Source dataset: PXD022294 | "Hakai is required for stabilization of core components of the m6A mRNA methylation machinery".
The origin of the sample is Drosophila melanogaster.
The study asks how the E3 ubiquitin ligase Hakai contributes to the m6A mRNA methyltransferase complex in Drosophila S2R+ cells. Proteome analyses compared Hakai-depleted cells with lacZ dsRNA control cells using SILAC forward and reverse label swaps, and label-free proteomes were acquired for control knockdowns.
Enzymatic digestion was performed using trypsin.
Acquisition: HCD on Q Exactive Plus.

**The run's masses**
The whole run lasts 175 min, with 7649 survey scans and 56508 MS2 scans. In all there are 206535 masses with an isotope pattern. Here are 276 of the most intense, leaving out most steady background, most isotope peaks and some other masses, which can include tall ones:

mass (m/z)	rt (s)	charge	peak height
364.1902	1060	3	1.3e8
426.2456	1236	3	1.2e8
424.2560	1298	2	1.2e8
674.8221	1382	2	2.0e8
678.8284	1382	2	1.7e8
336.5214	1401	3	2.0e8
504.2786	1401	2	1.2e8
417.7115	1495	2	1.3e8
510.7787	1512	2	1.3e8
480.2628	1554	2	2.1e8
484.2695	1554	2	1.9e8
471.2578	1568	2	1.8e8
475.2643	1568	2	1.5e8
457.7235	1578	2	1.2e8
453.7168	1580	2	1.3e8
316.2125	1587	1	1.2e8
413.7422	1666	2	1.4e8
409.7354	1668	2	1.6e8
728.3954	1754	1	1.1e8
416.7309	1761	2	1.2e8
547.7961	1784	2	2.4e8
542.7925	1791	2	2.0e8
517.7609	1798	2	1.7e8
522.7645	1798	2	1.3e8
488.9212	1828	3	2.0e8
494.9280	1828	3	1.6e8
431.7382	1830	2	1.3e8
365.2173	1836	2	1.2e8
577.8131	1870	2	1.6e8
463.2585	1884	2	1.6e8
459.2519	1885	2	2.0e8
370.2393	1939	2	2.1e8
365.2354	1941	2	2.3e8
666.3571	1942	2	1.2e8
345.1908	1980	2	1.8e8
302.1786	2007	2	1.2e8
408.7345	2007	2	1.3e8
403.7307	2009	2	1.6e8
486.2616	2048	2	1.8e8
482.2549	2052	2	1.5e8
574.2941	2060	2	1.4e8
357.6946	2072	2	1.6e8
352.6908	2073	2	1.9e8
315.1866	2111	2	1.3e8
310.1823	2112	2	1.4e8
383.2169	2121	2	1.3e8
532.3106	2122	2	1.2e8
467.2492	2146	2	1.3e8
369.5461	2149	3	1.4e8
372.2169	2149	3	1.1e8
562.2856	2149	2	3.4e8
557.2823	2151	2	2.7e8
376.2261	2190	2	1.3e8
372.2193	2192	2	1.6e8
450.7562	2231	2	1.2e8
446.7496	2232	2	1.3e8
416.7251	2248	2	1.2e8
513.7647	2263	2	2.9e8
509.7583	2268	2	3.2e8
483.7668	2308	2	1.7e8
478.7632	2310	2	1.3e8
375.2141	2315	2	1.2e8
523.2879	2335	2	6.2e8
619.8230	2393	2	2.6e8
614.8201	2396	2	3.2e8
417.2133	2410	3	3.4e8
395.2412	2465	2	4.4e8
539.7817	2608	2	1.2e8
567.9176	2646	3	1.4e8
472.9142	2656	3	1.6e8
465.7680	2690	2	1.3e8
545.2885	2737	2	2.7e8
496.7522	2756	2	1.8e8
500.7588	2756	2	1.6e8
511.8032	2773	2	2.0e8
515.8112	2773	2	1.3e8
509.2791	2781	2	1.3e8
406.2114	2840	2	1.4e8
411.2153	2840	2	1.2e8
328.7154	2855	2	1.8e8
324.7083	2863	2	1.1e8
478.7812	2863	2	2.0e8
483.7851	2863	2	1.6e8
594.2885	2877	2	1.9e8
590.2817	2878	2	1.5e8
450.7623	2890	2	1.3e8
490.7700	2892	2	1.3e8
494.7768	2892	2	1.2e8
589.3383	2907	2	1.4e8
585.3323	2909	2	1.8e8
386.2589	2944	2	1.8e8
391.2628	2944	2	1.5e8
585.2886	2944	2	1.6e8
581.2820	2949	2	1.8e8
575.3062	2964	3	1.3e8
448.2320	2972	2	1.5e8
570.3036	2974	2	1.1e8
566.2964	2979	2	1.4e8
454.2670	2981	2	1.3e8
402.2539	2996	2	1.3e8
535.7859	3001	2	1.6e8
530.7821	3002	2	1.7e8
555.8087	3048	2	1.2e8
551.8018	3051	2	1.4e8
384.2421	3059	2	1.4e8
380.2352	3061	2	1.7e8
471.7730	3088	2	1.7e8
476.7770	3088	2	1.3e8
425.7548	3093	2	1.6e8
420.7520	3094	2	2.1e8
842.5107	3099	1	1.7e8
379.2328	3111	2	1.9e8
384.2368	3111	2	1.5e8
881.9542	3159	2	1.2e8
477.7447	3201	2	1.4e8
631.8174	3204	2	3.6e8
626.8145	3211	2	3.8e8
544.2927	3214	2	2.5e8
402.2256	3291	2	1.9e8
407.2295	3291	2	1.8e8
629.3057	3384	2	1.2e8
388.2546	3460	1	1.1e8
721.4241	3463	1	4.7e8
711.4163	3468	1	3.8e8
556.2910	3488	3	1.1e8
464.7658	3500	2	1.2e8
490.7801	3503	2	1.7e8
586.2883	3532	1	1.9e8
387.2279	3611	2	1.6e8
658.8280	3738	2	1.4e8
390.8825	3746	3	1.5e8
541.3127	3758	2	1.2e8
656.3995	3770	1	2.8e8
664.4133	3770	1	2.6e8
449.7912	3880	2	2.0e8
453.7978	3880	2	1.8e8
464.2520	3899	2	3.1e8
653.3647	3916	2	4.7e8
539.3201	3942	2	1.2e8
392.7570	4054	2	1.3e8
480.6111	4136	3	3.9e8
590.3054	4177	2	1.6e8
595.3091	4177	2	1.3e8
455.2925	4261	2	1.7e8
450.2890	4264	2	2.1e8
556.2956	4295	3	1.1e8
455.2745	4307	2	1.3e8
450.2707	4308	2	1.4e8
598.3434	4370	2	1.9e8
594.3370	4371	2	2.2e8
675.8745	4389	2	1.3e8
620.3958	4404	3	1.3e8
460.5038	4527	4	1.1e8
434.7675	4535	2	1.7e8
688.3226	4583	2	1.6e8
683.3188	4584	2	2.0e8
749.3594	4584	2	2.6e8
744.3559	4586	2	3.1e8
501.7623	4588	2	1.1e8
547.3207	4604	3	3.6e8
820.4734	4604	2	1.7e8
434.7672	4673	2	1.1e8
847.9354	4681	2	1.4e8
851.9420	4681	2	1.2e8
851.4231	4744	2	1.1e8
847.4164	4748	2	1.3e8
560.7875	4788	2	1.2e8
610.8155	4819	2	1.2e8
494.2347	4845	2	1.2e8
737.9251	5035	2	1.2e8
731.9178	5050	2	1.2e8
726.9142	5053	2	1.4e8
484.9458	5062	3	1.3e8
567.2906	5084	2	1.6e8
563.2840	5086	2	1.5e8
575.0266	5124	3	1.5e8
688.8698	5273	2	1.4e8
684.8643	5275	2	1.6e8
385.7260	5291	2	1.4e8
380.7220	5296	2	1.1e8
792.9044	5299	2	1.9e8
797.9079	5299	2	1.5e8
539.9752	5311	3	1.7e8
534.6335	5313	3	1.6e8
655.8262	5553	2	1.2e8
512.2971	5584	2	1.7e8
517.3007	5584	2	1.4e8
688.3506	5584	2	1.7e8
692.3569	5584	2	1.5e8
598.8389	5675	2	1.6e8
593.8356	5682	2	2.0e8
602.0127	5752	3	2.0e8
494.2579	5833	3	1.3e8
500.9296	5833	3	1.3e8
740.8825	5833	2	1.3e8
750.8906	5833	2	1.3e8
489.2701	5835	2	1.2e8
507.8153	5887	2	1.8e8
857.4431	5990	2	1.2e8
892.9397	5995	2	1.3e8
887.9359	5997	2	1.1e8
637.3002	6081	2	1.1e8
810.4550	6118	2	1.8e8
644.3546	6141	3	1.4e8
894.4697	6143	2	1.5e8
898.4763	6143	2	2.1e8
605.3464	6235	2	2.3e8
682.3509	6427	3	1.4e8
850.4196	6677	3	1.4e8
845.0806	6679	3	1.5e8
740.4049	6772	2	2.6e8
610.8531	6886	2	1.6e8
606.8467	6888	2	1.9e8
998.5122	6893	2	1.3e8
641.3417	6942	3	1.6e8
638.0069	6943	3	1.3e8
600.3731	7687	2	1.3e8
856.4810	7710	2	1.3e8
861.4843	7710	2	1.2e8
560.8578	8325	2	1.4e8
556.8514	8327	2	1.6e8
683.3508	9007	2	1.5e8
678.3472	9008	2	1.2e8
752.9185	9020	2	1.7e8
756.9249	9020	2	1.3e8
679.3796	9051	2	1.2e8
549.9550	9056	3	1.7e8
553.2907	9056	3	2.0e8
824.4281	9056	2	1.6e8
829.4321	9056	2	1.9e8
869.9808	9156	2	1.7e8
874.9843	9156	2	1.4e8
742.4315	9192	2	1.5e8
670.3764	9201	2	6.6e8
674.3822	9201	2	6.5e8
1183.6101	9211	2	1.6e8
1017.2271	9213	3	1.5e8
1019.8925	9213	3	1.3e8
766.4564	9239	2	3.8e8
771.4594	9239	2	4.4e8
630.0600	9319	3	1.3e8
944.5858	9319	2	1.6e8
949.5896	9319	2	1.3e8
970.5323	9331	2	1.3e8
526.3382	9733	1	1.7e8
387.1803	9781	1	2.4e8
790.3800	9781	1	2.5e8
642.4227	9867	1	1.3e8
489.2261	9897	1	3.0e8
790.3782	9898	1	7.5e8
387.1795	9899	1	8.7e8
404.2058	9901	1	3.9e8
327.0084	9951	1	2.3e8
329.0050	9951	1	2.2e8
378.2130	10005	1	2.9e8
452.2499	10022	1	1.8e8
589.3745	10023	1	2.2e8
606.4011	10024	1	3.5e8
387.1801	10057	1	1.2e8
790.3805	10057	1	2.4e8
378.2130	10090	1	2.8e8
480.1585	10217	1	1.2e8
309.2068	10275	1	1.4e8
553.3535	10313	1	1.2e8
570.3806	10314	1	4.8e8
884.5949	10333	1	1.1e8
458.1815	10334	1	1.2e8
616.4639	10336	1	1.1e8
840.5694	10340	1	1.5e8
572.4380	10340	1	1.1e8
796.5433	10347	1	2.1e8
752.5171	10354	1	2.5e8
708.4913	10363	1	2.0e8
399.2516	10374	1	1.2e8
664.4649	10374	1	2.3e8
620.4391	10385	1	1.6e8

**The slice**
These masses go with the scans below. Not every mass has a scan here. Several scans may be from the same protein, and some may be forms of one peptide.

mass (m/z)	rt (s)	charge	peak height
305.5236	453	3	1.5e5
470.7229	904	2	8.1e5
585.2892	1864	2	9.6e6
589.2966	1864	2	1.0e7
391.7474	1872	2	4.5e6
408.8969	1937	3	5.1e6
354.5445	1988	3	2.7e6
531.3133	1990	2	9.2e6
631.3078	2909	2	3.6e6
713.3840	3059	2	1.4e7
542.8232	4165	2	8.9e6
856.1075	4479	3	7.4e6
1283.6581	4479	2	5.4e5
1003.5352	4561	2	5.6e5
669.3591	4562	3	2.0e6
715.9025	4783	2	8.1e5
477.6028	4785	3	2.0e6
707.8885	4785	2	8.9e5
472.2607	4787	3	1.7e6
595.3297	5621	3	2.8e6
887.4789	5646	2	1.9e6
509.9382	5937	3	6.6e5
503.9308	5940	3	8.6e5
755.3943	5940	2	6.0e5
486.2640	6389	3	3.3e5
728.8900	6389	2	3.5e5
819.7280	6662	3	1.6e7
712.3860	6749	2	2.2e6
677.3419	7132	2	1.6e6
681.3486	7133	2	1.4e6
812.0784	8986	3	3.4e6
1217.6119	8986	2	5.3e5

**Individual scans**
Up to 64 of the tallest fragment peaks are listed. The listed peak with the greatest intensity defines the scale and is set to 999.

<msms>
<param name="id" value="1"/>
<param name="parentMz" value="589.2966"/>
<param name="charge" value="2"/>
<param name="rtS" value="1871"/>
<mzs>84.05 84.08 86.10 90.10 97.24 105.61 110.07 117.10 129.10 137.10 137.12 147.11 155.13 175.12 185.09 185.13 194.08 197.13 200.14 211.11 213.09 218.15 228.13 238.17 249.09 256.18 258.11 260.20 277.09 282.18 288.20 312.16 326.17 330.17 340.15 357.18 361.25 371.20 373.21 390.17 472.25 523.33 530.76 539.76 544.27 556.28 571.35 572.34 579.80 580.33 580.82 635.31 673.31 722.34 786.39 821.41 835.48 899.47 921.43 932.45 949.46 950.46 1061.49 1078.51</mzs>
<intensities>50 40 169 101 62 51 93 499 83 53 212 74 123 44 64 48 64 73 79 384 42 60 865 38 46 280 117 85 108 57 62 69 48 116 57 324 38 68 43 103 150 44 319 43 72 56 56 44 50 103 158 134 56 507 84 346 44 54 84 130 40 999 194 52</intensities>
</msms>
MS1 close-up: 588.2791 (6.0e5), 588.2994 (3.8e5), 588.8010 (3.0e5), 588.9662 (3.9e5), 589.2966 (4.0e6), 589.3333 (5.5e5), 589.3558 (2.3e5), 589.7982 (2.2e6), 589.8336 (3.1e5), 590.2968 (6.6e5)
Likeliest peptide: VQEVSYTDTK[+8.0142]
Match confidence: 0.99
Explained peaks: 155.13 (y1); 256.18 (y2); 371.20 (y3); 472.25 (y4); 635.31 (y5); 722.34 (y6); 821.41 (y7); 950.46 (y8); 1078.51 (y9); 539.76 (y9++); 228.13 (b2); 357.18 (b3); 137.12 (y1-H2O); 238.17 (y2-H2O); 932.45 (y8-H2O); 1061.49 (y9-NH3); 530.76 (y9-H2O++); 211.11 (b2-NH3); 340.15 (b3-NH3); 200.14 (a2); 258.11 (QE internal); 84.05 (E-H2O immonium)

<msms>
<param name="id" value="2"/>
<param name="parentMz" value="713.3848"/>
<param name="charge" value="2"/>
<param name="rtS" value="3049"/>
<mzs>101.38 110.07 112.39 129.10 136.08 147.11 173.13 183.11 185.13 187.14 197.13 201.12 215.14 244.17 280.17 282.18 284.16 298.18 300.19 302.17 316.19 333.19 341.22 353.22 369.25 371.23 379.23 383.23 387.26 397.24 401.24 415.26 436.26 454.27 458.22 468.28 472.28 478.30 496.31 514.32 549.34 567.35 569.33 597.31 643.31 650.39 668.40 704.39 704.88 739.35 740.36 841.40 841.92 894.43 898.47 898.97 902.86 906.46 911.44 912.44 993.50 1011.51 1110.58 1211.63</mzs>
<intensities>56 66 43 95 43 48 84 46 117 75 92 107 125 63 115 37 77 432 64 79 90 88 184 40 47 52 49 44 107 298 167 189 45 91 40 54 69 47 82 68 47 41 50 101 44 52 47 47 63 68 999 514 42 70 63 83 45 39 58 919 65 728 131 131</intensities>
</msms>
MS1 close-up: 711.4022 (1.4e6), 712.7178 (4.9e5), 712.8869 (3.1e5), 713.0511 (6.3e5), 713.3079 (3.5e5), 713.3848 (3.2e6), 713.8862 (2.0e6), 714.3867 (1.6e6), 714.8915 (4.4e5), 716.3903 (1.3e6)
Likeliest peptide: ITTVVATPGQGTDR[+10.0083]
Match confidence: 0.99
Explained peaks: 185.13 (y1); 458.22 (y4); 643.31 (y6); 740.36 (y7); 841.40 (y8); 912.44 (y9); 1011.51 (y10); 1110.58 (y11); 1211.63 (y12); 215.14 (b2); 316.19 (b3); 415.26 (b4); 514.32 (b5); 894.43 (y9-H2O); 993.50 (y10-H2O); 597.31 (y12-H2O++); 197.13 (b2-H2O); 298.18 (b3-H2O); 397.24 (b4-H2O); 496.31 (b5-H2O); 567.35 (b6-H2O); 668.40 (b7-H2O); 187.14 (a2); 387.26 (a4); 173.13 (TV-CO internal); 183.11 (TV-H2O internal); 201.12 (TV internal); 282.18 (TVV-H2O internal); 284.16 (TTV-H2O internal); 300.19 (TVV internal); 302.17 (TTV internal); 371.23 (TVVA internal); 401.24 (TTVV internal)

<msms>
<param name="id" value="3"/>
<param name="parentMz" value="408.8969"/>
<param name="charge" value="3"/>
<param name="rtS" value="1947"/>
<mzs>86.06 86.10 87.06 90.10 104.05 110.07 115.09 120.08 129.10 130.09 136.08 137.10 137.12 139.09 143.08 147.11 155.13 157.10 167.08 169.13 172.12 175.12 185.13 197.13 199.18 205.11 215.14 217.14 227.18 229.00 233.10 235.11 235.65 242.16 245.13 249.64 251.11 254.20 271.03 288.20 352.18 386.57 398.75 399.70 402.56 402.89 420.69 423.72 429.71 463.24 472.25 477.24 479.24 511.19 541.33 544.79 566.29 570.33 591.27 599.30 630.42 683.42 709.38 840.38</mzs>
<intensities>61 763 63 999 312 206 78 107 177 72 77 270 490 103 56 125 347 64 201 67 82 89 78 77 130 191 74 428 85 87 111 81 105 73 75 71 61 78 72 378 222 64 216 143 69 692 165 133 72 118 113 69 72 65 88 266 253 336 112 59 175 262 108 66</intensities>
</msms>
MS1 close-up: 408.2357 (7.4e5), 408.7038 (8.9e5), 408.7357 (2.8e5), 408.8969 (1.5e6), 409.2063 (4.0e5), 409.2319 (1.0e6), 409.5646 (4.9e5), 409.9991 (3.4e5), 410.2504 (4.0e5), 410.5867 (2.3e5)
Likeliest peptide: K[+8.0142]LEHC[+125.0477]NIVK[+8.0142]
Match confidence: 0.75
Explained peaks: 155.13 (y1); 254.20 (y2); 709.38 (y5); 423.72 (y6++); 544.79 (y8++); 429.71 (b6++); 137.12 (y1-H2O); 479.24 (y7-H2O++); 402.89 (precursor-H2O+++); 86.10 (L/I immonium); 87.06 (N immonium); 110.07 (H immonium)

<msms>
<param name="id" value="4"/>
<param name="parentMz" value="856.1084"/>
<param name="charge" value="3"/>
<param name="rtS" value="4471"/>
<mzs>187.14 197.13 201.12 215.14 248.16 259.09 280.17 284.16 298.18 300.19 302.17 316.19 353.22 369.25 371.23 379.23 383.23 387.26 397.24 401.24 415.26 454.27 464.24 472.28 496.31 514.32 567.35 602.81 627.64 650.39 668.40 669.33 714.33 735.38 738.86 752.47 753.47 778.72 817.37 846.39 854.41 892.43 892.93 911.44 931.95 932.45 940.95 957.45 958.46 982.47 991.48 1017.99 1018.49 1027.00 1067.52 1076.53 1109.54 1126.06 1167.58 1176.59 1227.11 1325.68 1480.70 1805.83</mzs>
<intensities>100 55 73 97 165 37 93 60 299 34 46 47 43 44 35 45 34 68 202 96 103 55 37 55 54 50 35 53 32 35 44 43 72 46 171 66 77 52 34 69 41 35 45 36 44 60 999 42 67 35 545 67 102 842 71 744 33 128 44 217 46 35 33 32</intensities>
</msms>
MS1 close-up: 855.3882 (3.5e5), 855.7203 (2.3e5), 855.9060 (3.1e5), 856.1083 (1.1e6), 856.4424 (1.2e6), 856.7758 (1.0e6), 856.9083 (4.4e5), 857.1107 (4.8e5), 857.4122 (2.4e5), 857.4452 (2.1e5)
Relative to scan 2, this peptide measures about 1140.55 Da heavier. Shared peaks include that scan's b2, b3, b4 and b5. Shifted by that mass: that scan's y1 to 1325.68 (y11 here).
Likeliest peptide: ITTVVATPGQGTDRVQEVSYTDTK
Match confidence: 0.99
Explained peaks: 248.16 (y2); 464.24 (y4); 714.33 (y6); 1325.68 (y11); 892.43 (y16++); 940.95 (y17++); 991.48 (y18++); 1027.00 (y19++); 1076.53 (y20++); 1126.06 (y21++); 1176.59 (y22++); 1227.11 (y23++); 215.14 (b2); 316.19 (b3); 415.26 (b4); 514.32 (b5); 931.95 (y17-H2O++); 932.45 (y17-NH3++); 982.47 (y18-H2O++); 1017.99 (y19-H2O++); 1018.49 (y19-NH3++); 1067.52 (y20-H2O++); 1167.58 (y22-H2O++); 197.13 (b2-H2O); 298.18 (b3-H2O); 397.24 (b4-H2O); 496.31 (b5-H2O); 567.35 (b6-H2O); 668.40 (b7-H2O); 187.14 (a2); 387.26 (a4); 201.12 (TV internal); 284.16 (TTV-H2O internal); 300.19 (TVV internal); 302.17 (TTV internal); 371.23 (TVVA internal); 401.24 (TTVV internal); 892.93 (y16++ iso1)

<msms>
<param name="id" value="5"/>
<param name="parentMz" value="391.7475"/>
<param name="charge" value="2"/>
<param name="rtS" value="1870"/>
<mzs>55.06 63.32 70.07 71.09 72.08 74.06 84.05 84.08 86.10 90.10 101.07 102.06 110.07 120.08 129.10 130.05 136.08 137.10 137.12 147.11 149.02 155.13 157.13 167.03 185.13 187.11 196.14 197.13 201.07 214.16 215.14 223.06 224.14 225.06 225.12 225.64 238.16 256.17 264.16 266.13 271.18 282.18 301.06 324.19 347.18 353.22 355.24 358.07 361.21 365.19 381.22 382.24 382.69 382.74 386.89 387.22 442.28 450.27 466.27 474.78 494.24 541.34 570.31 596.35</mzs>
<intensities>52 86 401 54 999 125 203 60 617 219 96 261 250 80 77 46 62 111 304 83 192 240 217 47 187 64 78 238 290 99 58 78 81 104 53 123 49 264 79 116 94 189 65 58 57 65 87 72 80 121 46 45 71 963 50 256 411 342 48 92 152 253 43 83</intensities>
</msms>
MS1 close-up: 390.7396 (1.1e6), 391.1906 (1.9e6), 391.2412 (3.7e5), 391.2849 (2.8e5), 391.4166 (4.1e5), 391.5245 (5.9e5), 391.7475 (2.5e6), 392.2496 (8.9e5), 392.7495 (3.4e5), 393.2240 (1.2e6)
Likeliest peptide: QLVSVTK[+8.0142]
Match confidence: 0.99
Explained peaks: 155.13 (y1); 256.17 (y2); 355.24 (y3); 442.28 (y4); 541.34 (y5); 271.18 (y5++); 137.12 (y1-H2O); 238.16 (y2-H2O); 224.14 (b2-H2O); 225.12 (b2-NH3); 324.19 (b3-NH3); 101.07 (a1); 214.16 (a2); 382.74 (precursor-H2O++); 187.11 (VS internal); 72.08 (V immonium); 74.06 (T immonium); 84.05 (Q-NH3 immonium); 86.10 (L/I immonium)

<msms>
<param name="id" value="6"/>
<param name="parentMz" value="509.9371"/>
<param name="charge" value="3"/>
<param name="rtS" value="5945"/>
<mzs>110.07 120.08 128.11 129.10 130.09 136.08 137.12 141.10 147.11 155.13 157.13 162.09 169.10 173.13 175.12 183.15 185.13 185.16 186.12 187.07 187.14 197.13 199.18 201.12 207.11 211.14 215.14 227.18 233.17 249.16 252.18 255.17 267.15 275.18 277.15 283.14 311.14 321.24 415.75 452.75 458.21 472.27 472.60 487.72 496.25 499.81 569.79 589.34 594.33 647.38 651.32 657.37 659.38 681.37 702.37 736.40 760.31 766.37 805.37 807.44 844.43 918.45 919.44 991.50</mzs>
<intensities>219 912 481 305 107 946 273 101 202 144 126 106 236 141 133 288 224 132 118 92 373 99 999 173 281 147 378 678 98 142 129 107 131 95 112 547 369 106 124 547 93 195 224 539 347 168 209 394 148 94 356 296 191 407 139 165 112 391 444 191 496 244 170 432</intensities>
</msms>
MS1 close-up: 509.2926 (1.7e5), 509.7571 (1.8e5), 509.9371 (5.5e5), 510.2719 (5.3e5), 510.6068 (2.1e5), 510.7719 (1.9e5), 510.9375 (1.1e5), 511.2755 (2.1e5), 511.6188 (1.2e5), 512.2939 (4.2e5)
Likeliest peptide: LLYFFYSSGEK[+8.0142]R[+10.0083]
Match confidence: 0.99
Explained peaks: 185.13 (y1); 321.24 (y2); 594.33 (y5); 681.37 (y6); 844.43 (y7); 991.50 (y8); 496.25 (y8++); 569.79 (y9++); 651.32 (y10++); 227.18 (b2); 199.18 (a2); 458.21 (YFF internal); 120.08 (F immonium); 136.08 (Y immonium)

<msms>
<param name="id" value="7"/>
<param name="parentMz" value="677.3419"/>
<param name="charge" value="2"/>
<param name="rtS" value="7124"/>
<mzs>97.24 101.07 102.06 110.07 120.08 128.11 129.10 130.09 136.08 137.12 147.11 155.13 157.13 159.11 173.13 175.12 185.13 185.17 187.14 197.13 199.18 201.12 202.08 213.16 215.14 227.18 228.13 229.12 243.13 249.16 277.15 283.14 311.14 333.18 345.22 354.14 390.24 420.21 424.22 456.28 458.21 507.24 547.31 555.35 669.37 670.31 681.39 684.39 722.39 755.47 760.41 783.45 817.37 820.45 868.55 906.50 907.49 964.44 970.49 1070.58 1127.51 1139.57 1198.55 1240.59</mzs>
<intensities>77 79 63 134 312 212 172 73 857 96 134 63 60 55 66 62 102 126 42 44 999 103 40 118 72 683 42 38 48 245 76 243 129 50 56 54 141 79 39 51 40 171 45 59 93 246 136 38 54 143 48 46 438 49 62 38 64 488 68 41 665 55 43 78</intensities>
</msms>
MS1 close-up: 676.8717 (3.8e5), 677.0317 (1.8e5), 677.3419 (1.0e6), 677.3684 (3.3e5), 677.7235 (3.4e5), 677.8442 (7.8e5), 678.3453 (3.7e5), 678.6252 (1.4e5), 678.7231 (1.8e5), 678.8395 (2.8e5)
Against scan 6, the neutral mass is about 174.12 Da lighter. Recurring here: scan 6's b2. Moved by the same mass: that scan's y2 to 147.11 (y1 here), y5 to 420.21 (y4 here), y6 to 507.24 (y5 here), y7 to 670.31 (y6 here), y8 to 817.37 (y7 here).
Likeliest peptide: LLYFFYSSGEK
Match confidence: 0.99
Explained peaks: 147.11 (y1); 333.18 (y3); 420.21 (y4); 507.24 (y5); 670.31 (y6); 817.37 (y7); 964.44 (y8); 1127.51 (y9); 1240.59 (y10); 227.18 (b2); 390.24 (b3); 129.10 (y1-H2O); 130.09 (y1-NH3); 199.18 (a2); 249.16 (LY-CO internal); 277.15 (LY internal); 283.14 (YF-CO internal); 311.14 (YF internal); 424.22 (LYF internal); 458.21 (YFF internal); 102.06 (E immonium); 120.08 (F immonium); 136.08 (Y immonium)

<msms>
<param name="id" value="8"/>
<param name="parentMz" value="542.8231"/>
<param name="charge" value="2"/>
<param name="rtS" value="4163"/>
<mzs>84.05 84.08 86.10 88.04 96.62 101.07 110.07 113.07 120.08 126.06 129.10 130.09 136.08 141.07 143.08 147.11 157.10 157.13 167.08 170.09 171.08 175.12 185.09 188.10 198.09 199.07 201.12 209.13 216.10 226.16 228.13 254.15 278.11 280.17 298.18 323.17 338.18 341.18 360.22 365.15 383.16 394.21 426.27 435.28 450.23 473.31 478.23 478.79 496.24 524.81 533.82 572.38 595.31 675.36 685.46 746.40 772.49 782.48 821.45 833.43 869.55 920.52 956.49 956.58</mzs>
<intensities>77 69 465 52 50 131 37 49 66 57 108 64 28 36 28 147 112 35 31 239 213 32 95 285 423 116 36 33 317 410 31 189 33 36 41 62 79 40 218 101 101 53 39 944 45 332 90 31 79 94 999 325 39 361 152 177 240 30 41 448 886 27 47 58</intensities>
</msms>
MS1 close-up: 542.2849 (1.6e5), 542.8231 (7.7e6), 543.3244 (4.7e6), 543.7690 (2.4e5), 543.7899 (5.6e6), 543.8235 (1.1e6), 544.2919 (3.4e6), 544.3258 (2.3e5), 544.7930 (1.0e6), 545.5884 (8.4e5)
Likeliest peptide: QSPSLVLGGVK
Match confidence: 0.99
Explained peaks: 147.11 (y1); 360.22 (y4); 473.31 (y5); 572.38 (y6); 685.46 (y7); 772.49 (y8); 869.55 (y9); 435.28 (y9++); 956.58 (y10); 478.79 (y10++); 216.10 (b2); 129.10 (y1-H2O); 130.09 (y1-NH3); 426.27 (y9-H2O++); 198.09 (b2-H2O); 199.07 (b2-NH3); 383.16 (b4-NH3); 496.24 (b5-NH3); 595.31 (b6-NH3); 821.45 (b9-H2O); 920.52 (b10-H2O); 101.07 (a1); 188.10 (a2); 533.82 (precursor-H2O++); 157.10 (GV internal); 167.08 (SP-H2O internal); 185.09 (SP internal); 201.12 (SL internal); 228.13 (LGG internal); 280.17 (PSL-H2O internal); 298.18 (PSL internal); 84.05 (Q-NH3 immonium); 84.08 (K-NH3 immonium); 86.10 (L/I immonium)

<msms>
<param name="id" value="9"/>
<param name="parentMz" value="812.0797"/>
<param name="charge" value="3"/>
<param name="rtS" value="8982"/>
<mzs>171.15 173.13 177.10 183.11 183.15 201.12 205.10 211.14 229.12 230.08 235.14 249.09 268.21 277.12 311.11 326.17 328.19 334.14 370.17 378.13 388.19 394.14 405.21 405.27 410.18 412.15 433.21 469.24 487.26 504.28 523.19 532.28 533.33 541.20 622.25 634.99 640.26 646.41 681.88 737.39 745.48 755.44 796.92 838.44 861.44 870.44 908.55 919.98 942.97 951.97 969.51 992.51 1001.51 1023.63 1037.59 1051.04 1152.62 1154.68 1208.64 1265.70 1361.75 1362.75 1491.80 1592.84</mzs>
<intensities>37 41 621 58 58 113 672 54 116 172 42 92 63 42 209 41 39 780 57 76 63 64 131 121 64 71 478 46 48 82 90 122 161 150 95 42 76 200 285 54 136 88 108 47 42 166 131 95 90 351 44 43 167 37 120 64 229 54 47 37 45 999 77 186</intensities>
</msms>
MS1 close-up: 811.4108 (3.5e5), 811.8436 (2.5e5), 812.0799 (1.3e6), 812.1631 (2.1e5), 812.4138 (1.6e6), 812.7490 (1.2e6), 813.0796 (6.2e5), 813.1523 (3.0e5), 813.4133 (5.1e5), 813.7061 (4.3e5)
Likeliest peptide: GFEVVYM[+15.9949]TEPIDEYVIQHLK[+8.0142]
Match confidence: 0.99
Explained peaks: 268.21 (y2); 405.27 (y3); 533.33 (y4); 646.41 (y5); 745.48 (y6); 908.55 (y7); 1037.59 (y8); 1152.62 (y9); 1265.70 (y10); 1362.75 (y11); 681.88 (y11++); 1491.80 (y12); 1592.84 (y13); 796.92 (y13++); 870.44 (y14++); 951.97 (y15++); 1001.51 (y16++); 1051.04 (y17++); 205.10 (b2); 334.14 (b3); 433.21 (b4); 532.28 (b5); 737.39 (y12-H2O++); 838.44 (y14-CH4SO++); 861.44 (y14-H2O++); 919.98 (y15-CH4SO++); 942.97 (y15-H2O++); 969.51 (y16-CH4SO++); 992.51 (y16-H2O++); 177.10 (a2); 405.21 (a4); 504.28 (a5); 183.15 (PI-CO internal); 201.12 (EV-CO internal); 211.14 (PI internal); 229.12 (EV internal); 249.09 (M[+15.9949]T internal); 277.12 (FE internal); 311.11 (YM[+15.9949] internal); 326.17 (PID internal); 328.19 (EVV internal); 378.13 (M[+15.9949]TE internal); 394.14 (YM[+15.9949]T-H2O internal); 410.18 (VYM[+15.9949] internal); 412.15 (YM[+15.9949]T internal); 541.20 (YM[+15.9949]TE internal)

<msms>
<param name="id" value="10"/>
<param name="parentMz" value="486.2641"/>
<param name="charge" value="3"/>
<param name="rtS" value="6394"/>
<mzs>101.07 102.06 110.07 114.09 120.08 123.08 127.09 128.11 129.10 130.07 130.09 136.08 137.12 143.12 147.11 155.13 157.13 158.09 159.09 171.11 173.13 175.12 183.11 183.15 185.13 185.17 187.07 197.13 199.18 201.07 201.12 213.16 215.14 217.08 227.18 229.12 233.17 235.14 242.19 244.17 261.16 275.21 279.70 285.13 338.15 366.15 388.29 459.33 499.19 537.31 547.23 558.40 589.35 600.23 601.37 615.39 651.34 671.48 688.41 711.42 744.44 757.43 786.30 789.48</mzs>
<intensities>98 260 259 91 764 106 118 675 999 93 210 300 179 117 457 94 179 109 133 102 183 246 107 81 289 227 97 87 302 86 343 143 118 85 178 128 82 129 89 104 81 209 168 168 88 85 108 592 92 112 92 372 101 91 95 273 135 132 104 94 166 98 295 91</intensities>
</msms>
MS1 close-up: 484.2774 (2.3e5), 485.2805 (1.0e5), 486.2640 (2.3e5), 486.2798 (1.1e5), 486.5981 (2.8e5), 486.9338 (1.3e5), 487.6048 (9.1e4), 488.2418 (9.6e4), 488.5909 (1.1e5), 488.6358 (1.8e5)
Likeliest peptide: [+42.0106]-LC[+125.0477]DTGELVAIKK
Match confidence: 0.90
Explained peaks: 147.11 (y1); 275.21 (y2); 388.29 (y3); 459.33 (y4); 558.40 (y5); 279.70 (y5++); 671.48 (y6); 537.31 (y10++); 651.34 (y11++); 499.19 (b3); 600.23 (b4); 786.30 (b6); 129.10 (y1-H2O); 130.09 (y1-NH3); 366.15 (b2-H2O); 128.11 (a1); 102.06 (E immonium)

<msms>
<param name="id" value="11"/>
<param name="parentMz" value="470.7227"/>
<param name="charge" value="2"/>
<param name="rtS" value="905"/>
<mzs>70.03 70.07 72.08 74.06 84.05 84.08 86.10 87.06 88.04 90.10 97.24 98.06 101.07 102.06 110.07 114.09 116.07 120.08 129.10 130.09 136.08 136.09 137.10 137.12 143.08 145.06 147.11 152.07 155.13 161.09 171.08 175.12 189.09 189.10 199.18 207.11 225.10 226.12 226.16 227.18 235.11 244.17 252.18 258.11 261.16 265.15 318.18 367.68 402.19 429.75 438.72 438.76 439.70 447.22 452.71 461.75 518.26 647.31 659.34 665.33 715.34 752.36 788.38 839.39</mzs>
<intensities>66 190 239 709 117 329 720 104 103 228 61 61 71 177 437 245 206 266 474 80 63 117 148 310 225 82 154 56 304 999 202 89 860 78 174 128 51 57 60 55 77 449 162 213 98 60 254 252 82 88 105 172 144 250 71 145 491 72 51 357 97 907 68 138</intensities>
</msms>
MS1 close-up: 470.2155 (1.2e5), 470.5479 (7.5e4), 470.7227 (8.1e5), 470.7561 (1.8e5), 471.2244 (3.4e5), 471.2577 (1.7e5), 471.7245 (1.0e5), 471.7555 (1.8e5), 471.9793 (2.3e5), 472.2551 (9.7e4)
Likeliest peptide: TSSFAEGNK
Match confidence: 0.99
Explained peaks: 147.11 (y1); 261.16 (y2); 318.18 (y3); 447.22 (y4); 518.26 (y5); 665.33 (y6); 752.36 (y7); 839.39 (y8); 189.09 (b2); 129.10 (y1-H2O); 130.09 (y1-NH3); 647.31 (y6-H2O); 367.68 (y7-H2O++); 171.08 (b2-H2O); 258.11 (b3-H2O); 74.06 (a1); 161.09 (a2); 207.11 (SF-CO internal); 235.11 (SF internal); 84.05 (E-H2O immonium); 84.08 (K-NH3 immonium); 87.06 (N immonium); 102.06 (E immonium); 120.08 (F immonium)

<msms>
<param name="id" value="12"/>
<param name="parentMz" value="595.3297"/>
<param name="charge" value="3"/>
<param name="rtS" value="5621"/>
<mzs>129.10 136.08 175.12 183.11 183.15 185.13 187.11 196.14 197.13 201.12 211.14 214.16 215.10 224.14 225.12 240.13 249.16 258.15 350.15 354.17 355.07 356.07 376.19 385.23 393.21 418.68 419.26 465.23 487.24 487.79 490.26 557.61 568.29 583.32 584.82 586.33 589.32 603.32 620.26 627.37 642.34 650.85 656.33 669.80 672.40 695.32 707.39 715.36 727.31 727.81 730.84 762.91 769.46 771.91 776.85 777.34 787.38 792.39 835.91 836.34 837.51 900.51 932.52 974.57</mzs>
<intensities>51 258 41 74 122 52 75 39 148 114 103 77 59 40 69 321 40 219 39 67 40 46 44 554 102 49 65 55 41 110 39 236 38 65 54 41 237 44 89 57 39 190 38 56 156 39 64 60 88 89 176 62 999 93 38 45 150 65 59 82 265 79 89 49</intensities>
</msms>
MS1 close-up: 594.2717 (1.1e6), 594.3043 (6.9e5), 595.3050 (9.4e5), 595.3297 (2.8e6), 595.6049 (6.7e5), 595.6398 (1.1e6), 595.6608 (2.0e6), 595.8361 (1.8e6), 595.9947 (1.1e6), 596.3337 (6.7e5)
Likeliest peptide: QLEINPDHPIVETLR[+10.0083]
Match confidence: 0.90
Explained peaks: 185.13 (y1); 627.37 (y5); 837.51 (y7); 419.26 (y7++); 974.57 (y8); 487.79 (y8++); 650.85 (y11++); 707.39 (y12++); 771.91 (y13++); 584.82 (y10-H2O++); 642.34 (y11-NH3++); 762.91 (y13-H2O++); 224.14 (b2-H2O); 225.12 (b2-NH3); 354.17 (b3-NH3); 792.39 (b7-H2O); 465.23 (b8-H2O++); 214.16 (a2); 589.32 (precursor-H2O+++); 350.15 (PDH internal)

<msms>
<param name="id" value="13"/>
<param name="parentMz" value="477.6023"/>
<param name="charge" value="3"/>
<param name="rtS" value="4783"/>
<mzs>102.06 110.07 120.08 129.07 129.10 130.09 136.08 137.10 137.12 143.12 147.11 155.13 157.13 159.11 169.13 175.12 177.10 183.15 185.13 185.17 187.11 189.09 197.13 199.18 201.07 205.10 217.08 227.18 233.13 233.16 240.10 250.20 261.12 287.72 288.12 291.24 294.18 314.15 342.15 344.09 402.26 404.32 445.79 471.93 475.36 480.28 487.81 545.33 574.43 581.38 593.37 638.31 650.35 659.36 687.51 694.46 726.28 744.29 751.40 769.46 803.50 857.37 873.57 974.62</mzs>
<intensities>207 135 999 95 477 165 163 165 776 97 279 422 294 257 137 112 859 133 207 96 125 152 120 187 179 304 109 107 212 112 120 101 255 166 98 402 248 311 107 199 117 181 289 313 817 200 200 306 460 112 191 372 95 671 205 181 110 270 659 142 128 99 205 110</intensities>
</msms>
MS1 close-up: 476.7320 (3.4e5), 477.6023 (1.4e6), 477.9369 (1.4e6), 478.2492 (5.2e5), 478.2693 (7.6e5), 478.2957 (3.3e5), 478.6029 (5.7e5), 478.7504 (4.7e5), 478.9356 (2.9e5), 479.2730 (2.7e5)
Likeliest peptide: LC[+125.0477]DTGELVAIK[+8.0142]K[+8.0142]
Match confidence: 0.99
Explained peaks: 155.13 (y1); 291.24 (y2); 404.32 (y3); 475.36 (y4); 574.43 (y5); 287.72 (y5++); 687.51 (y6); 873.57 (y8); 974.62 (y9); 487.81 (y9++); 545.33 (y10++); 659.36 (y11++); 342.15 (b2); 744.29 (b6); 857.37 (b7); 137.12 (y1-H2O); 650.35 (y11-H2O++); 726.28 (b6-H2O); 314.15 (a2); 471.93 (precursor-NH3+++); 288.12 (TGE internal); 102.06 (E immonium)

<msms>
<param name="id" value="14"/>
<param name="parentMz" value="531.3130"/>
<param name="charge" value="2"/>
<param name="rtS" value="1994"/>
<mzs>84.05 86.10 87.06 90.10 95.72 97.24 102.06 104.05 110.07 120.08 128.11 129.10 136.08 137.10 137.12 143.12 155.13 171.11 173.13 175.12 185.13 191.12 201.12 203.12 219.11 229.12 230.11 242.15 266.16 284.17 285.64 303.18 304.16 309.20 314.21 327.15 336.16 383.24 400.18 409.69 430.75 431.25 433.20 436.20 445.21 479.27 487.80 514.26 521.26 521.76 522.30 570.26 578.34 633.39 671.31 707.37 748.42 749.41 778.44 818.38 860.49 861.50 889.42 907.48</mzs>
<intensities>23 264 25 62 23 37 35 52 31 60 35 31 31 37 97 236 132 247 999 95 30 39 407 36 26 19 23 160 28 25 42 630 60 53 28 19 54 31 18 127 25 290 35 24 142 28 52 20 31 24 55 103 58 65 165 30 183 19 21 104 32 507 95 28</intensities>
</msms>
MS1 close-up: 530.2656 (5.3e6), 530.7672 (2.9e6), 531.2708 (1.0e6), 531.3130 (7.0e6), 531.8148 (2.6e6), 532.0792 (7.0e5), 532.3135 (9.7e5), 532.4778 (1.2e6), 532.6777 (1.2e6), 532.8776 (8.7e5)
Likeliest peptide: SILDNK[+8.0142]VEK[+8.0142]
Match confidence: 0.99
Explained peaks: 155.13 (y1); 284.17 (y2); 383.24 (y3); 633.39 (y5); 748.42 (y6); 861.50 (y7); 431.25 (y7++); 487.80 (y8++); 201.12 (b2); 314.21 (b3); 137.12 (y1-H2O); 266.16 (y2-H2O); 173.13 (a2); 522.30 (precursor-H2O++); 229.12 (LD internal); 479.27 (LDNK[+8.0142] internal); 84.05 (E-H2O immonium); 86.10 (L/I immonium); 87.06 (N immonium); 102.06 (E immonium)

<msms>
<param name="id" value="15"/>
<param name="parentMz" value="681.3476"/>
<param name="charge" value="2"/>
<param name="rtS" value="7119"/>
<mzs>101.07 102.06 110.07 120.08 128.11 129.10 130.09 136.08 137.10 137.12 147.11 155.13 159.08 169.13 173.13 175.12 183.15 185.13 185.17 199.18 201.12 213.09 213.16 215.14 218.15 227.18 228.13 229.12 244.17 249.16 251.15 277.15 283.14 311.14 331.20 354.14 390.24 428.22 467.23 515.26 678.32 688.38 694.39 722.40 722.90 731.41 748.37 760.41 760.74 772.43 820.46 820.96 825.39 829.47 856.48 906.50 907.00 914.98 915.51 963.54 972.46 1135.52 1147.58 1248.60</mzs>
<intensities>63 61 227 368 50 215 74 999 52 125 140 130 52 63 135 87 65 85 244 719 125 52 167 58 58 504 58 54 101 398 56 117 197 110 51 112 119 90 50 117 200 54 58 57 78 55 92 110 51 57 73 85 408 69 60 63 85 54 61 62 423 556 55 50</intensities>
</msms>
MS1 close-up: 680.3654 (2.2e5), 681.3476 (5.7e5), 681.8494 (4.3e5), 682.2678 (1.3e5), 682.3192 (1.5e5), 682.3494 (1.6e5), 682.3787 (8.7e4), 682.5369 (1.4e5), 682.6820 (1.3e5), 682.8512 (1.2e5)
Against scan 7, this peptide measures about 8.01 Da heavier. Shared peaks include scan 7's b2 and b3. Moved by the same mass: scan 7's y1 to 155.13, y4 to 428.22, y5 to 515.26, y6 to 678.32, y7 to 825.39.
Likeliest peptide: LLYFFYSSGEK[+8.0142]
Match confidence: 0.99
Explained peaks: 155.13 (y1); 428.22 (y4); 515.26 (y5); 678.32 (y6); 825.39 (y7); 972.46 (y8); 1135.52 (y9); 1248.60 (y10); 227.18 (b2); 390.24 (b3); 137.12 (y1-H2O); 199.18 (a2); 249.16 (LY-CO internal); 277.15 (LY internal); 283.14 (YF-CO internal); 311.14 (YF internal); 102.06 (E immonium); 120.08 (F immonium); 136.08 (Y immonium)

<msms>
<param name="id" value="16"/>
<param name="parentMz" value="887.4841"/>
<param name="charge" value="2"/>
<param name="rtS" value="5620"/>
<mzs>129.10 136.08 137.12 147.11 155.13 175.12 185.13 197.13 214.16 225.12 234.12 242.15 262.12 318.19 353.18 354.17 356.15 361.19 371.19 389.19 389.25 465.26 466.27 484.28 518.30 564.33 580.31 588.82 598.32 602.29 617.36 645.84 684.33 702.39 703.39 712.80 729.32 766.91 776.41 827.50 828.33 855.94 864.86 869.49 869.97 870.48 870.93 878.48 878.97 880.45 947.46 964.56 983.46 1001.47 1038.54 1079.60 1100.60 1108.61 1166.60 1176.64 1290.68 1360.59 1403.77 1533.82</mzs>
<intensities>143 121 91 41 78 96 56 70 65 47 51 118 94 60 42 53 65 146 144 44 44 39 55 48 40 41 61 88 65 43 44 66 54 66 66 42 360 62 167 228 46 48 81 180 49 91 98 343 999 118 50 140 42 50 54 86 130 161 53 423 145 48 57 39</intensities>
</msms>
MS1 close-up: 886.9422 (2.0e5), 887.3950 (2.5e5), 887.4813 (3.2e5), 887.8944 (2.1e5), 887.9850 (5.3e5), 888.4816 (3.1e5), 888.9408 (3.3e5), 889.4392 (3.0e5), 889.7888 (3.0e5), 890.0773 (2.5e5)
Compared with scan 12, the neutral mass is about 10.01 Da lighter. Moved by the same mass, divided by the ion's charge: scan 12's y1 to 175.12, y5 to 617.36, y7 to 827.50, y8 to 964.56, y11++ to 645.84.
Likeliest peptide: QLEINPDHPIVETLR
Match confidence: 0.99
Explained peaks: 175.12 (y1); 389.25 (y3); 518.30 (y4); 617.36 (y5); 827.50 (y7); 964.56 (y8); 1176.64 (y10); 588.82 (y10++); 1290.68 (y11); 645.84 (y11++); 1403.77 (y12); 702.39 (y12++); 766.91 (y13++); 242.15 (b2); 371.19 (b3); 484.28 (b4); 598.32 (b5); 947.46 (b8); 225.12 (b2-NH3); 353.18 (b3-H2O); 354.17 (b3-NH3); 466.27 (b4-H2O); 580.31 (b5-H2O); 214.16 (a2); 878.48 (precursor-H2O++); 878.97 (precursor-NH3++)

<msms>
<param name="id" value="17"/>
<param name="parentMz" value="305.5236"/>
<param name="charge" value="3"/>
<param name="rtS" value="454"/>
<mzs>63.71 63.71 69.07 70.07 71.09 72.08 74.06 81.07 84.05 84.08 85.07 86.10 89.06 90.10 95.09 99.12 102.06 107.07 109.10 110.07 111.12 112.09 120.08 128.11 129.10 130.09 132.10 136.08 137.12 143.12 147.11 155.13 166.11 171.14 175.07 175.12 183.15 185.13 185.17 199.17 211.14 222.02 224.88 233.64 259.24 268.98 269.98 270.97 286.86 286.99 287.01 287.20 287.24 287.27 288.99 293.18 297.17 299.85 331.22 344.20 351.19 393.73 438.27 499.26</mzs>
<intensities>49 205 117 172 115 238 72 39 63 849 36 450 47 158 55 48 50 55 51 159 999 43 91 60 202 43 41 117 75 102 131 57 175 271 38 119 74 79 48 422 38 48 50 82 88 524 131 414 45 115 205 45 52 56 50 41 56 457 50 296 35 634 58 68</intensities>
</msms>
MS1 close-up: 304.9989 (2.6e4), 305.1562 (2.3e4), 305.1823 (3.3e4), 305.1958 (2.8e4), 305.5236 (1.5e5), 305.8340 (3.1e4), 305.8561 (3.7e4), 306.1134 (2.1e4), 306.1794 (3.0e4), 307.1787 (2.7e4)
Likeliest peptide: KVLQDRR
Match confidence: 0.30
Explained peaks: 175.12 (y1); 331.22 (y2); 166.11 (y2++); 344.20 (y5++); 393.73 (y6++); 211.14 (b2-NH3); 299.85 (precursor-NH3+++); 72.08 (V immonium); 84.05 (Q-NH3 immonium); 84.08 (K-NH3 immonium); 86.10 (L/I immonium); 112.09 (R-NH3 immonium)

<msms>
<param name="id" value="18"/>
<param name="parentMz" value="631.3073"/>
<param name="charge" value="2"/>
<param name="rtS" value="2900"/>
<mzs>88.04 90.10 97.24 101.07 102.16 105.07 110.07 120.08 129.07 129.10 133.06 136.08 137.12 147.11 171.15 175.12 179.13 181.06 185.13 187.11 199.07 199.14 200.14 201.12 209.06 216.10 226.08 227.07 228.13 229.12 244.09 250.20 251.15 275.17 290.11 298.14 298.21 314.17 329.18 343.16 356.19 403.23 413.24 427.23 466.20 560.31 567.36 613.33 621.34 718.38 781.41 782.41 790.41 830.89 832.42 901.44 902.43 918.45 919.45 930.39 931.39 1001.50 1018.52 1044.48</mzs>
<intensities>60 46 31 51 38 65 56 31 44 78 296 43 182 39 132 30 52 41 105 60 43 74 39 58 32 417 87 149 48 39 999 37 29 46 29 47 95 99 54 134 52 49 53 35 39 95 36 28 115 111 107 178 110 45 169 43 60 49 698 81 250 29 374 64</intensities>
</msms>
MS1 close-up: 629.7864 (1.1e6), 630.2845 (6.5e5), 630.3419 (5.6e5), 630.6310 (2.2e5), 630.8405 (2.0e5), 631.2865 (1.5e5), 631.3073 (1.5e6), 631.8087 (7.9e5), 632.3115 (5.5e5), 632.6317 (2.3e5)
Likeliest peptide: DQVSNSAFVER[+10.0083]
Match confidence: 0.99
Explained peaks: 185.13 (y1); 314.17 (y2); 413.24 (y3); 560.31 (y4); 718.38 (y6); 832.42 (y7); 919.45 (y8); 1018.52 (y9); 244.09 (b2); 343.16 (b3); 613.33 (y5-H2O); 901.44 (y8-H2O); 902.43 (y8-NH3); 1001.50 (y9-NH3); 226.08 (b2-H2O); 227.07 (b2-NH3); 88.04 (a1); 216.10 (a2); 187.11 (VS internal); 200.14 (QV-CO internal); 201.12 (VE-CO internal); 228.13 (QV internal); 229.12 (VE internal); 101.07 (Q immonium); 120.08 (F immonium)

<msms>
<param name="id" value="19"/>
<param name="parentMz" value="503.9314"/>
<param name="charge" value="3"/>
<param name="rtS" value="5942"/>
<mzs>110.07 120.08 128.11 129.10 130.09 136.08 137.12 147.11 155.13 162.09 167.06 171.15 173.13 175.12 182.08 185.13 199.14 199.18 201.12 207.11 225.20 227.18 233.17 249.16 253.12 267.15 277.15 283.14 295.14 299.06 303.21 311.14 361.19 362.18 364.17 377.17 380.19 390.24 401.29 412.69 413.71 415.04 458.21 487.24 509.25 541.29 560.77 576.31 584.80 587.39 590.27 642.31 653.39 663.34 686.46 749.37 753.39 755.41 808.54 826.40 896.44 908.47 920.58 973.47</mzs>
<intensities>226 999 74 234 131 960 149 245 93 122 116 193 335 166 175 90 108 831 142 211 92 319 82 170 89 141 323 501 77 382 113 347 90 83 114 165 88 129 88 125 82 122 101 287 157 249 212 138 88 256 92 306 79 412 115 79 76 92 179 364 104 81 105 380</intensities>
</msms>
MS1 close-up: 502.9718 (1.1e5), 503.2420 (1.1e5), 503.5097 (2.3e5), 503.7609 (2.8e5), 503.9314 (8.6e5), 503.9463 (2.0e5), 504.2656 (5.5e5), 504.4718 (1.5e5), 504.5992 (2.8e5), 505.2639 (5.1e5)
Relative to scan 7, the neutral mass is about 156.10 Da heavier. Recurring here: that scan's b2 and b3. Shifted by that mass: scan 7's y1 to 303.21 (y2 here), y4 to 576.31 (y5 here), y5 to 663.34 (y6 here), y6 to 826.40 (y7 here), y7 to 973.47 (y8 here).
Likeliest peptide: LLYFFYSSGEKR
Match confidence: 0.99
Explained peaks: 175.12 (y1); 303.21 (y2); 576.31 (y5); 663.34 (y6); 826.40 (y7); 413.71 (y7++); 973.47 (y8); 487.24 (y8++); 560.77 (y9++); 642.31 (y10++); 227.18 (b2); 390.24 (b3); 199.18 (a2); 249.16 (LY-CO internal); 267.15 (FF-CO internal); 277.15 (LY internal); 283.14 (YF-CO internal); 295.14 (FF internal); 311.14 (YF internal); 458.21 (YFF internal); 120.08 (F immonium); 136.08 (Y immonium)

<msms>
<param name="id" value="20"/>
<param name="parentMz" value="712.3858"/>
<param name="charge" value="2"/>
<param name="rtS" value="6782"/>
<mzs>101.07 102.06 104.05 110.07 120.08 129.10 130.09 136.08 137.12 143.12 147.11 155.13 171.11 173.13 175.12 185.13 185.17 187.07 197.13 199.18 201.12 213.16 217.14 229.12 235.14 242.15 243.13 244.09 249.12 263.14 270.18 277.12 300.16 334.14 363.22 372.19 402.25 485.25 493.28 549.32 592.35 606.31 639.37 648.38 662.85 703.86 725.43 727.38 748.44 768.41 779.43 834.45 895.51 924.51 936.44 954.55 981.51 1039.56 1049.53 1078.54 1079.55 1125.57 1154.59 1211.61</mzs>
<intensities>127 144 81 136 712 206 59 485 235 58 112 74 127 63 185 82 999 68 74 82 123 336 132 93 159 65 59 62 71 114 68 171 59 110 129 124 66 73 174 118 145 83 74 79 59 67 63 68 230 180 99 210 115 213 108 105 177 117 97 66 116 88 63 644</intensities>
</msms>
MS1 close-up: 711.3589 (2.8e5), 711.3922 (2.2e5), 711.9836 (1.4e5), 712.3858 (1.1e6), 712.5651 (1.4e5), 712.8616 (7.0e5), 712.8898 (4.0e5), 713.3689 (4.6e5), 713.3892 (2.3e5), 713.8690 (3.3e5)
Likeliest peptide: VIGN[+0.9840]GSFGVVFQAK
Match confidence: 0.99
Explained peaks: 147.11 (y1); 493.28 (y4); 592.35 (y5); 748.44 (y7); 895.51 (y8); 1039.56 (y10); 1154.59 (y11); 1211.61 (y12); 606.31 (y12++); 662.85 (y13++); 213.16 (b2); 270.18 (b3); 129.10 (y1-H2O); 130.09 (y1-NH3); 201.12 (y2-NH3); 185.17 (a2); 143.12 (IG-CO internal); 171.11 (IG internal); 101.07 (Q immonium); 120.08 (F immonium)

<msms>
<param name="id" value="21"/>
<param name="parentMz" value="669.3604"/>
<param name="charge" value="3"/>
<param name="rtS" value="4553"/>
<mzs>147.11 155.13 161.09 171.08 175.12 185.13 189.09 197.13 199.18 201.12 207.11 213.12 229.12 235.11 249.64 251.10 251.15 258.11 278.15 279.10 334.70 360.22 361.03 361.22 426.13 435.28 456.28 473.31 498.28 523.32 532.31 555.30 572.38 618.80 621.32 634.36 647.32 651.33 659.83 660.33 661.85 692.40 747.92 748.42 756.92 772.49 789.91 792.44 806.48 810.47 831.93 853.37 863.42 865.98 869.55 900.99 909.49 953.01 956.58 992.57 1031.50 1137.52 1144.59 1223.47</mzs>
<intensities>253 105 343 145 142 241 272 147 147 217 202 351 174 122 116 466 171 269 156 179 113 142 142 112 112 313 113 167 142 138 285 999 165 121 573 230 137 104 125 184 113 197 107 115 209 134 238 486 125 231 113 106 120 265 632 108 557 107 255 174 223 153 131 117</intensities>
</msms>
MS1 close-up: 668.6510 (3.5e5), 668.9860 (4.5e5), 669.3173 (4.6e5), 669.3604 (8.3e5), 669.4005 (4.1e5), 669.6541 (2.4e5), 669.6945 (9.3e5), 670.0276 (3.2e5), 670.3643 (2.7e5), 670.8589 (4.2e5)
Against scan 8, this peptide measures about 921.43 Da heavier. Shared peaks include scan 8's y1, y4, y5, y6, y8, y9, y9++ and y10. Shifted by that mass: that scan's b2 to 1137.52 (b11 here).
Likeliest peptide: TSSFAEGNKQSPSLVLGGVK
Match confidence: 0.99
Explained peaks: 147.11 (y1); 360.22 (y4); 473.31 (y5); 572.38 (y6); 772.49 (y8); 869.55 (y9); 435.28 (y9++); 956.58 (y10); 692.40 (y14++); 756.92 (y15++); 792.44 (y16++); 865.98 (y17++); 909.49 (y18++); 953.01 (y19++); 189.09 (b2); 1137.52 (b11); 456.28 (y5-NH3); 747.92 (y15-H2O++); 900.99 (y18-NH3++); 171.08 (b2-H2O); 258.11 (b3-H2O); 161.09 (a2); 201.12 (SL internal); 207.11 (SF-CO internal); 235.11 (SF internal); 748.42 (y15-H2O++ iso1)

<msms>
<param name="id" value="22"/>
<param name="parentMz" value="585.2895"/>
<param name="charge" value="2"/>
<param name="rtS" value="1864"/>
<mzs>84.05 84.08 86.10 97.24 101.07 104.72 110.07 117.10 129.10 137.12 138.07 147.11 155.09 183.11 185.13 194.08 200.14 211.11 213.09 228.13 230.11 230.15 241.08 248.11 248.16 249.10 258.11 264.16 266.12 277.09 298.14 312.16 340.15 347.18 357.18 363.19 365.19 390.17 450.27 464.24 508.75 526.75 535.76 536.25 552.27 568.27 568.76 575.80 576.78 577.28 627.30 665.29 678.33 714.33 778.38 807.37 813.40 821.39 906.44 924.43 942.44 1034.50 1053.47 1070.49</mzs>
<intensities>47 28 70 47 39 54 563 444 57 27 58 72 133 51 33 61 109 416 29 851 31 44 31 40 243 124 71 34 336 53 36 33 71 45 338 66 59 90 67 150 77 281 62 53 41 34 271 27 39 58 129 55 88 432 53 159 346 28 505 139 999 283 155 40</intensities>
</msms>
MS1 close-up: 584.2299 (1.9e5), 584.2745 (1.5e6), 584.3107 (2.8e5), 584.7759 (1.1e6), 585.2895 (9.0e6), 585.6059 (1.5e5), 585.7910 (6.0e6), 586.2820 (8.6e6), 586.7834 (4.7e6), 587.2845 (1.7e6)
Relative to scan 1, the neutral mass is about 8.01 Da lighter. Recurring here: scan 1's b2 and b3. Shifted by that mass: scan 1's y1 to 147.11, y2 to 248.16, y3 to 363.19, y4 to 464.24, y5 to 627.30.
Likeliest peptide: VQEVSYTDTK
Match confidence: 0.99
Explained peaks: 147.11 (y1); 248.16 (y2); 363.19 (y3); 464.24 (y4); 627.30 (y5); 714.33 (y6); 813.40 (y7); 942.44 (y8); 1070.49 (y9); 535.76 (y9++); 228.13 (b2); 357.18 (b3); 129.10 (y1-H2O); 230.15 (y2-H2O); 924.43 (y8-H2O); 1053.47 (y9-NH3); 526.75 (y9-H2O++); 211.11 (b2-NH3); 340.15 (b3-NH3); 200.14 (a2); 576.78 (precursor-NH3++); 230.11 (QE-CO internal); 258.11 (QE internal); 84.05 (E-H2O immonium); 84.08 (K-NH3 immonium); 101.07 (Q immonium)

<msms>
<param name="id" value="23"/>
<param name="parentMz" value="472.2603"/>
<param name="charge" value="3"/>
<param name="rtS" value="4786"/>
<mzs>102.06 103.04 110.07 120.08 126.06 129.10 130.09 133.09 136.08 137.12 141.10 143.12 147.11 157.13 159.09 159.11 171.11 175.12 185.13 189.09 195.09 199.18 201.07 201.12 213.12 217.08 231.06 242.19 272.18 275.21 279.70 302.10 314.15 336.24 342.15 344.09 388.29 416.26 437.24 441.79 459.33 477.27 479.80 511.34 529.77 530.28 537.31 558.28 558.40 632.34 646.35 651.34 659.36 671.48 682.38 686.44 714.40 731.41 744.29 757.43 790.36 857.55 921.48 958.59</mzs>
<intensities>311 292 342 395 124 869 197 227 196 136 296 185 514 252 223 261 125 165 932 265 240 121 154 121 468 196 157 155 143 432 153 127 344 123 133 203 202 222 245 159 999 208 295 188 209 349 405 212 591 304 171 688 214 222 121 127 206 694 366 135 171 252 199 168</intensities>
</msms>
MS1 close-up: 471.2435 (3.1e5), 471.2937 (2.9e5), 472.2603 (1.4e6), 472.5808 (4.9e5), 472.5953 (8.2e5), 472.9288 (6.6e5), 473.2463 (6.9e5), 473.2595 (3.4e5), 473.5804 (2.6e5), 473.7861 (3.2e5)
Against scan 13, this peptide measures about 16.03 Da lighter. Recurring here: that scan's b2 and b6. Moved by the same mass, divided by the ion's charge: scan 13's y2 to 275.21, y3 to 388.29, y4 to 459.33, y5 to 558.40, y5++ to 279.70.
Likeliest peptide: LC[+125.0477]DTGELVAIKK
Match confidence: 0.99
Explained peaks: 147.11 (y1); 275.21 (y2); 388.29 (y3); 459.33 (y4); 558.40 (y5); 279.70 (y5++); 671.48 (y6); 336.24 (y6++); 857.55 (y8); 958.59 (y9); 479.80 (y9++); 537.31 (y10++); 651.34 (y11++); 342.15 (b2); 744.29 (b6); 129.10 (y1-H2O); 130.09 (y1-NH3); 314.15 (a2); 102.06 (E immonium)

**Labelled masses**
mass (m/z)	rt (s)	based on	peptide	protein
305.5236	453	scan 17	KVLQDRR (only a guess)	sgg (or a close relative), if the peptide is right
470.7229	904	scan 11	TSSFAEGNK	sgg
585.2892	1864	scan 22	VQEVSYTDTK	sgg
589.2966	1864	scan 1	VQEVSYTDTK[+8.0142]	sgg
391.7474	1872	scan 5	QLVSVTK[+8.0142]	Hsp83
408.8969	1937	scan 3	K[+8.0142]LEHC[+125.0477]NIVK[+8.0142] (uncertain)	sgg, if the peptide is right
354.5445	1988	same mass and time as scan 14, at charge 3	SILDNK[+8.0142]VEK[+8.0142]	Hsp83
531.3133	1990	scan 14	SILDNK[+8.0142]VEK[+8.0142]	Hsp83
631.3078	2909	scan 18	DQVSNSAFVER[+10.0083]	Hsp83
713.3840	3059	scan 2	ITTVVATPGQGTDR[+10.0083]	sgg
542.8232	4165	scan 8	QSPSLVLGGVK	sgg
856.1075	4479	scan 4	ITTVVATPGQGTDRVQEVSYTDTK	sgg
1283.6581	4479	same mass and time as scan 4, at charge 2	ITTVVATPGQGTDRVQEVSYTDTK	sgg
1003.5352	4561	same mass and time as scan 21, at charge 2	TSSFAEGNKQSPSLVLGGVK	sgg
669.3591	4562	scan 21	TSSFAEGNKQSPSLVLGGVK	sgg
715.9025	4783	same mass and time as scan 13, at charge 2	LC[+125.0477]DTGELVAIK[+8.0142]K[+8.0142]	sgg
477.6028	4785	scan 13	LC[+125.0477]DTGELVAIK[+8.0142]K[+8.0142]	sgg
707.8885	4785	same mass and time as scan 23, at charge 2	LC[+125.0477]DTGELVAIKK	sgg
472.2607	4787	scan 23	LC[+125.0477]DTGELVAIKK	sgg
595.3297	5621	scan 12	QLEINPDHPIVETLR[+10.0083]	Hsp83
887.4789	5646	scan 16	QLEINPDHPIVETLR	Hsp83
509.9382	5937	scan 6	LLYFFYSSGEK[+8.0142]R[+10.0083]	sgg
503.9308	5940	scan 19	LLYFFYSSGEKR	sgg
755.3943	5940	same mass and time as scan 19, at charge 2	LLYFFYSSGEKR	sgg
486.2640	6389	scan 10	[+42.0106]-LC[+125.0477]DTGELVAIKK	sgg
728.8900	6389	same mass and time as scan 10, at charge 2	[+42.0106]-LC[+125.0477]DTGELVAIKK	sgg
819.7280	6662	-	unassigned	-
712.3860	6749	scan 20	VIGN[+0.9840]GSFGVVFQAK	sgg
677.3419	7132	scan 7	LLYFFYSSGEK	sgg
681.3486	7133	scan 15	LLYFFYSSGEK[+8.0142]	sgg
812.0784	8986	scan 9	GFEVVYM[+15.9949]TEPIDEYVIQHLK[+8.0142]	Hsp83
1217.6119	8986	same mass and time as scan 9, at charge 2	GFEVVYM[+15.9949]TEPIDEYVIQHLK[+8.0142]	Hsp83

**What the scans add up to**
- Scans 1, 2, 4, 6, 7, 8, 10, 11, 13, 15, 19, 20, 21, 22 and 23: 10 peptides of Protein kinase shaggy (sgg, P18431). These scans cover residues 7-26, 35-84 and 110-121 of its 514 residues. Scans 3 and 17 may belong here too.
- Scans 5, 9, 12, 14, 16 and 18: 5 peptides of Heat shock protein 83 (Hsp83, P02828). These scans cover residues 485-495, 500-519, 525-531, 562-570 and 618-632 of its 717 residues.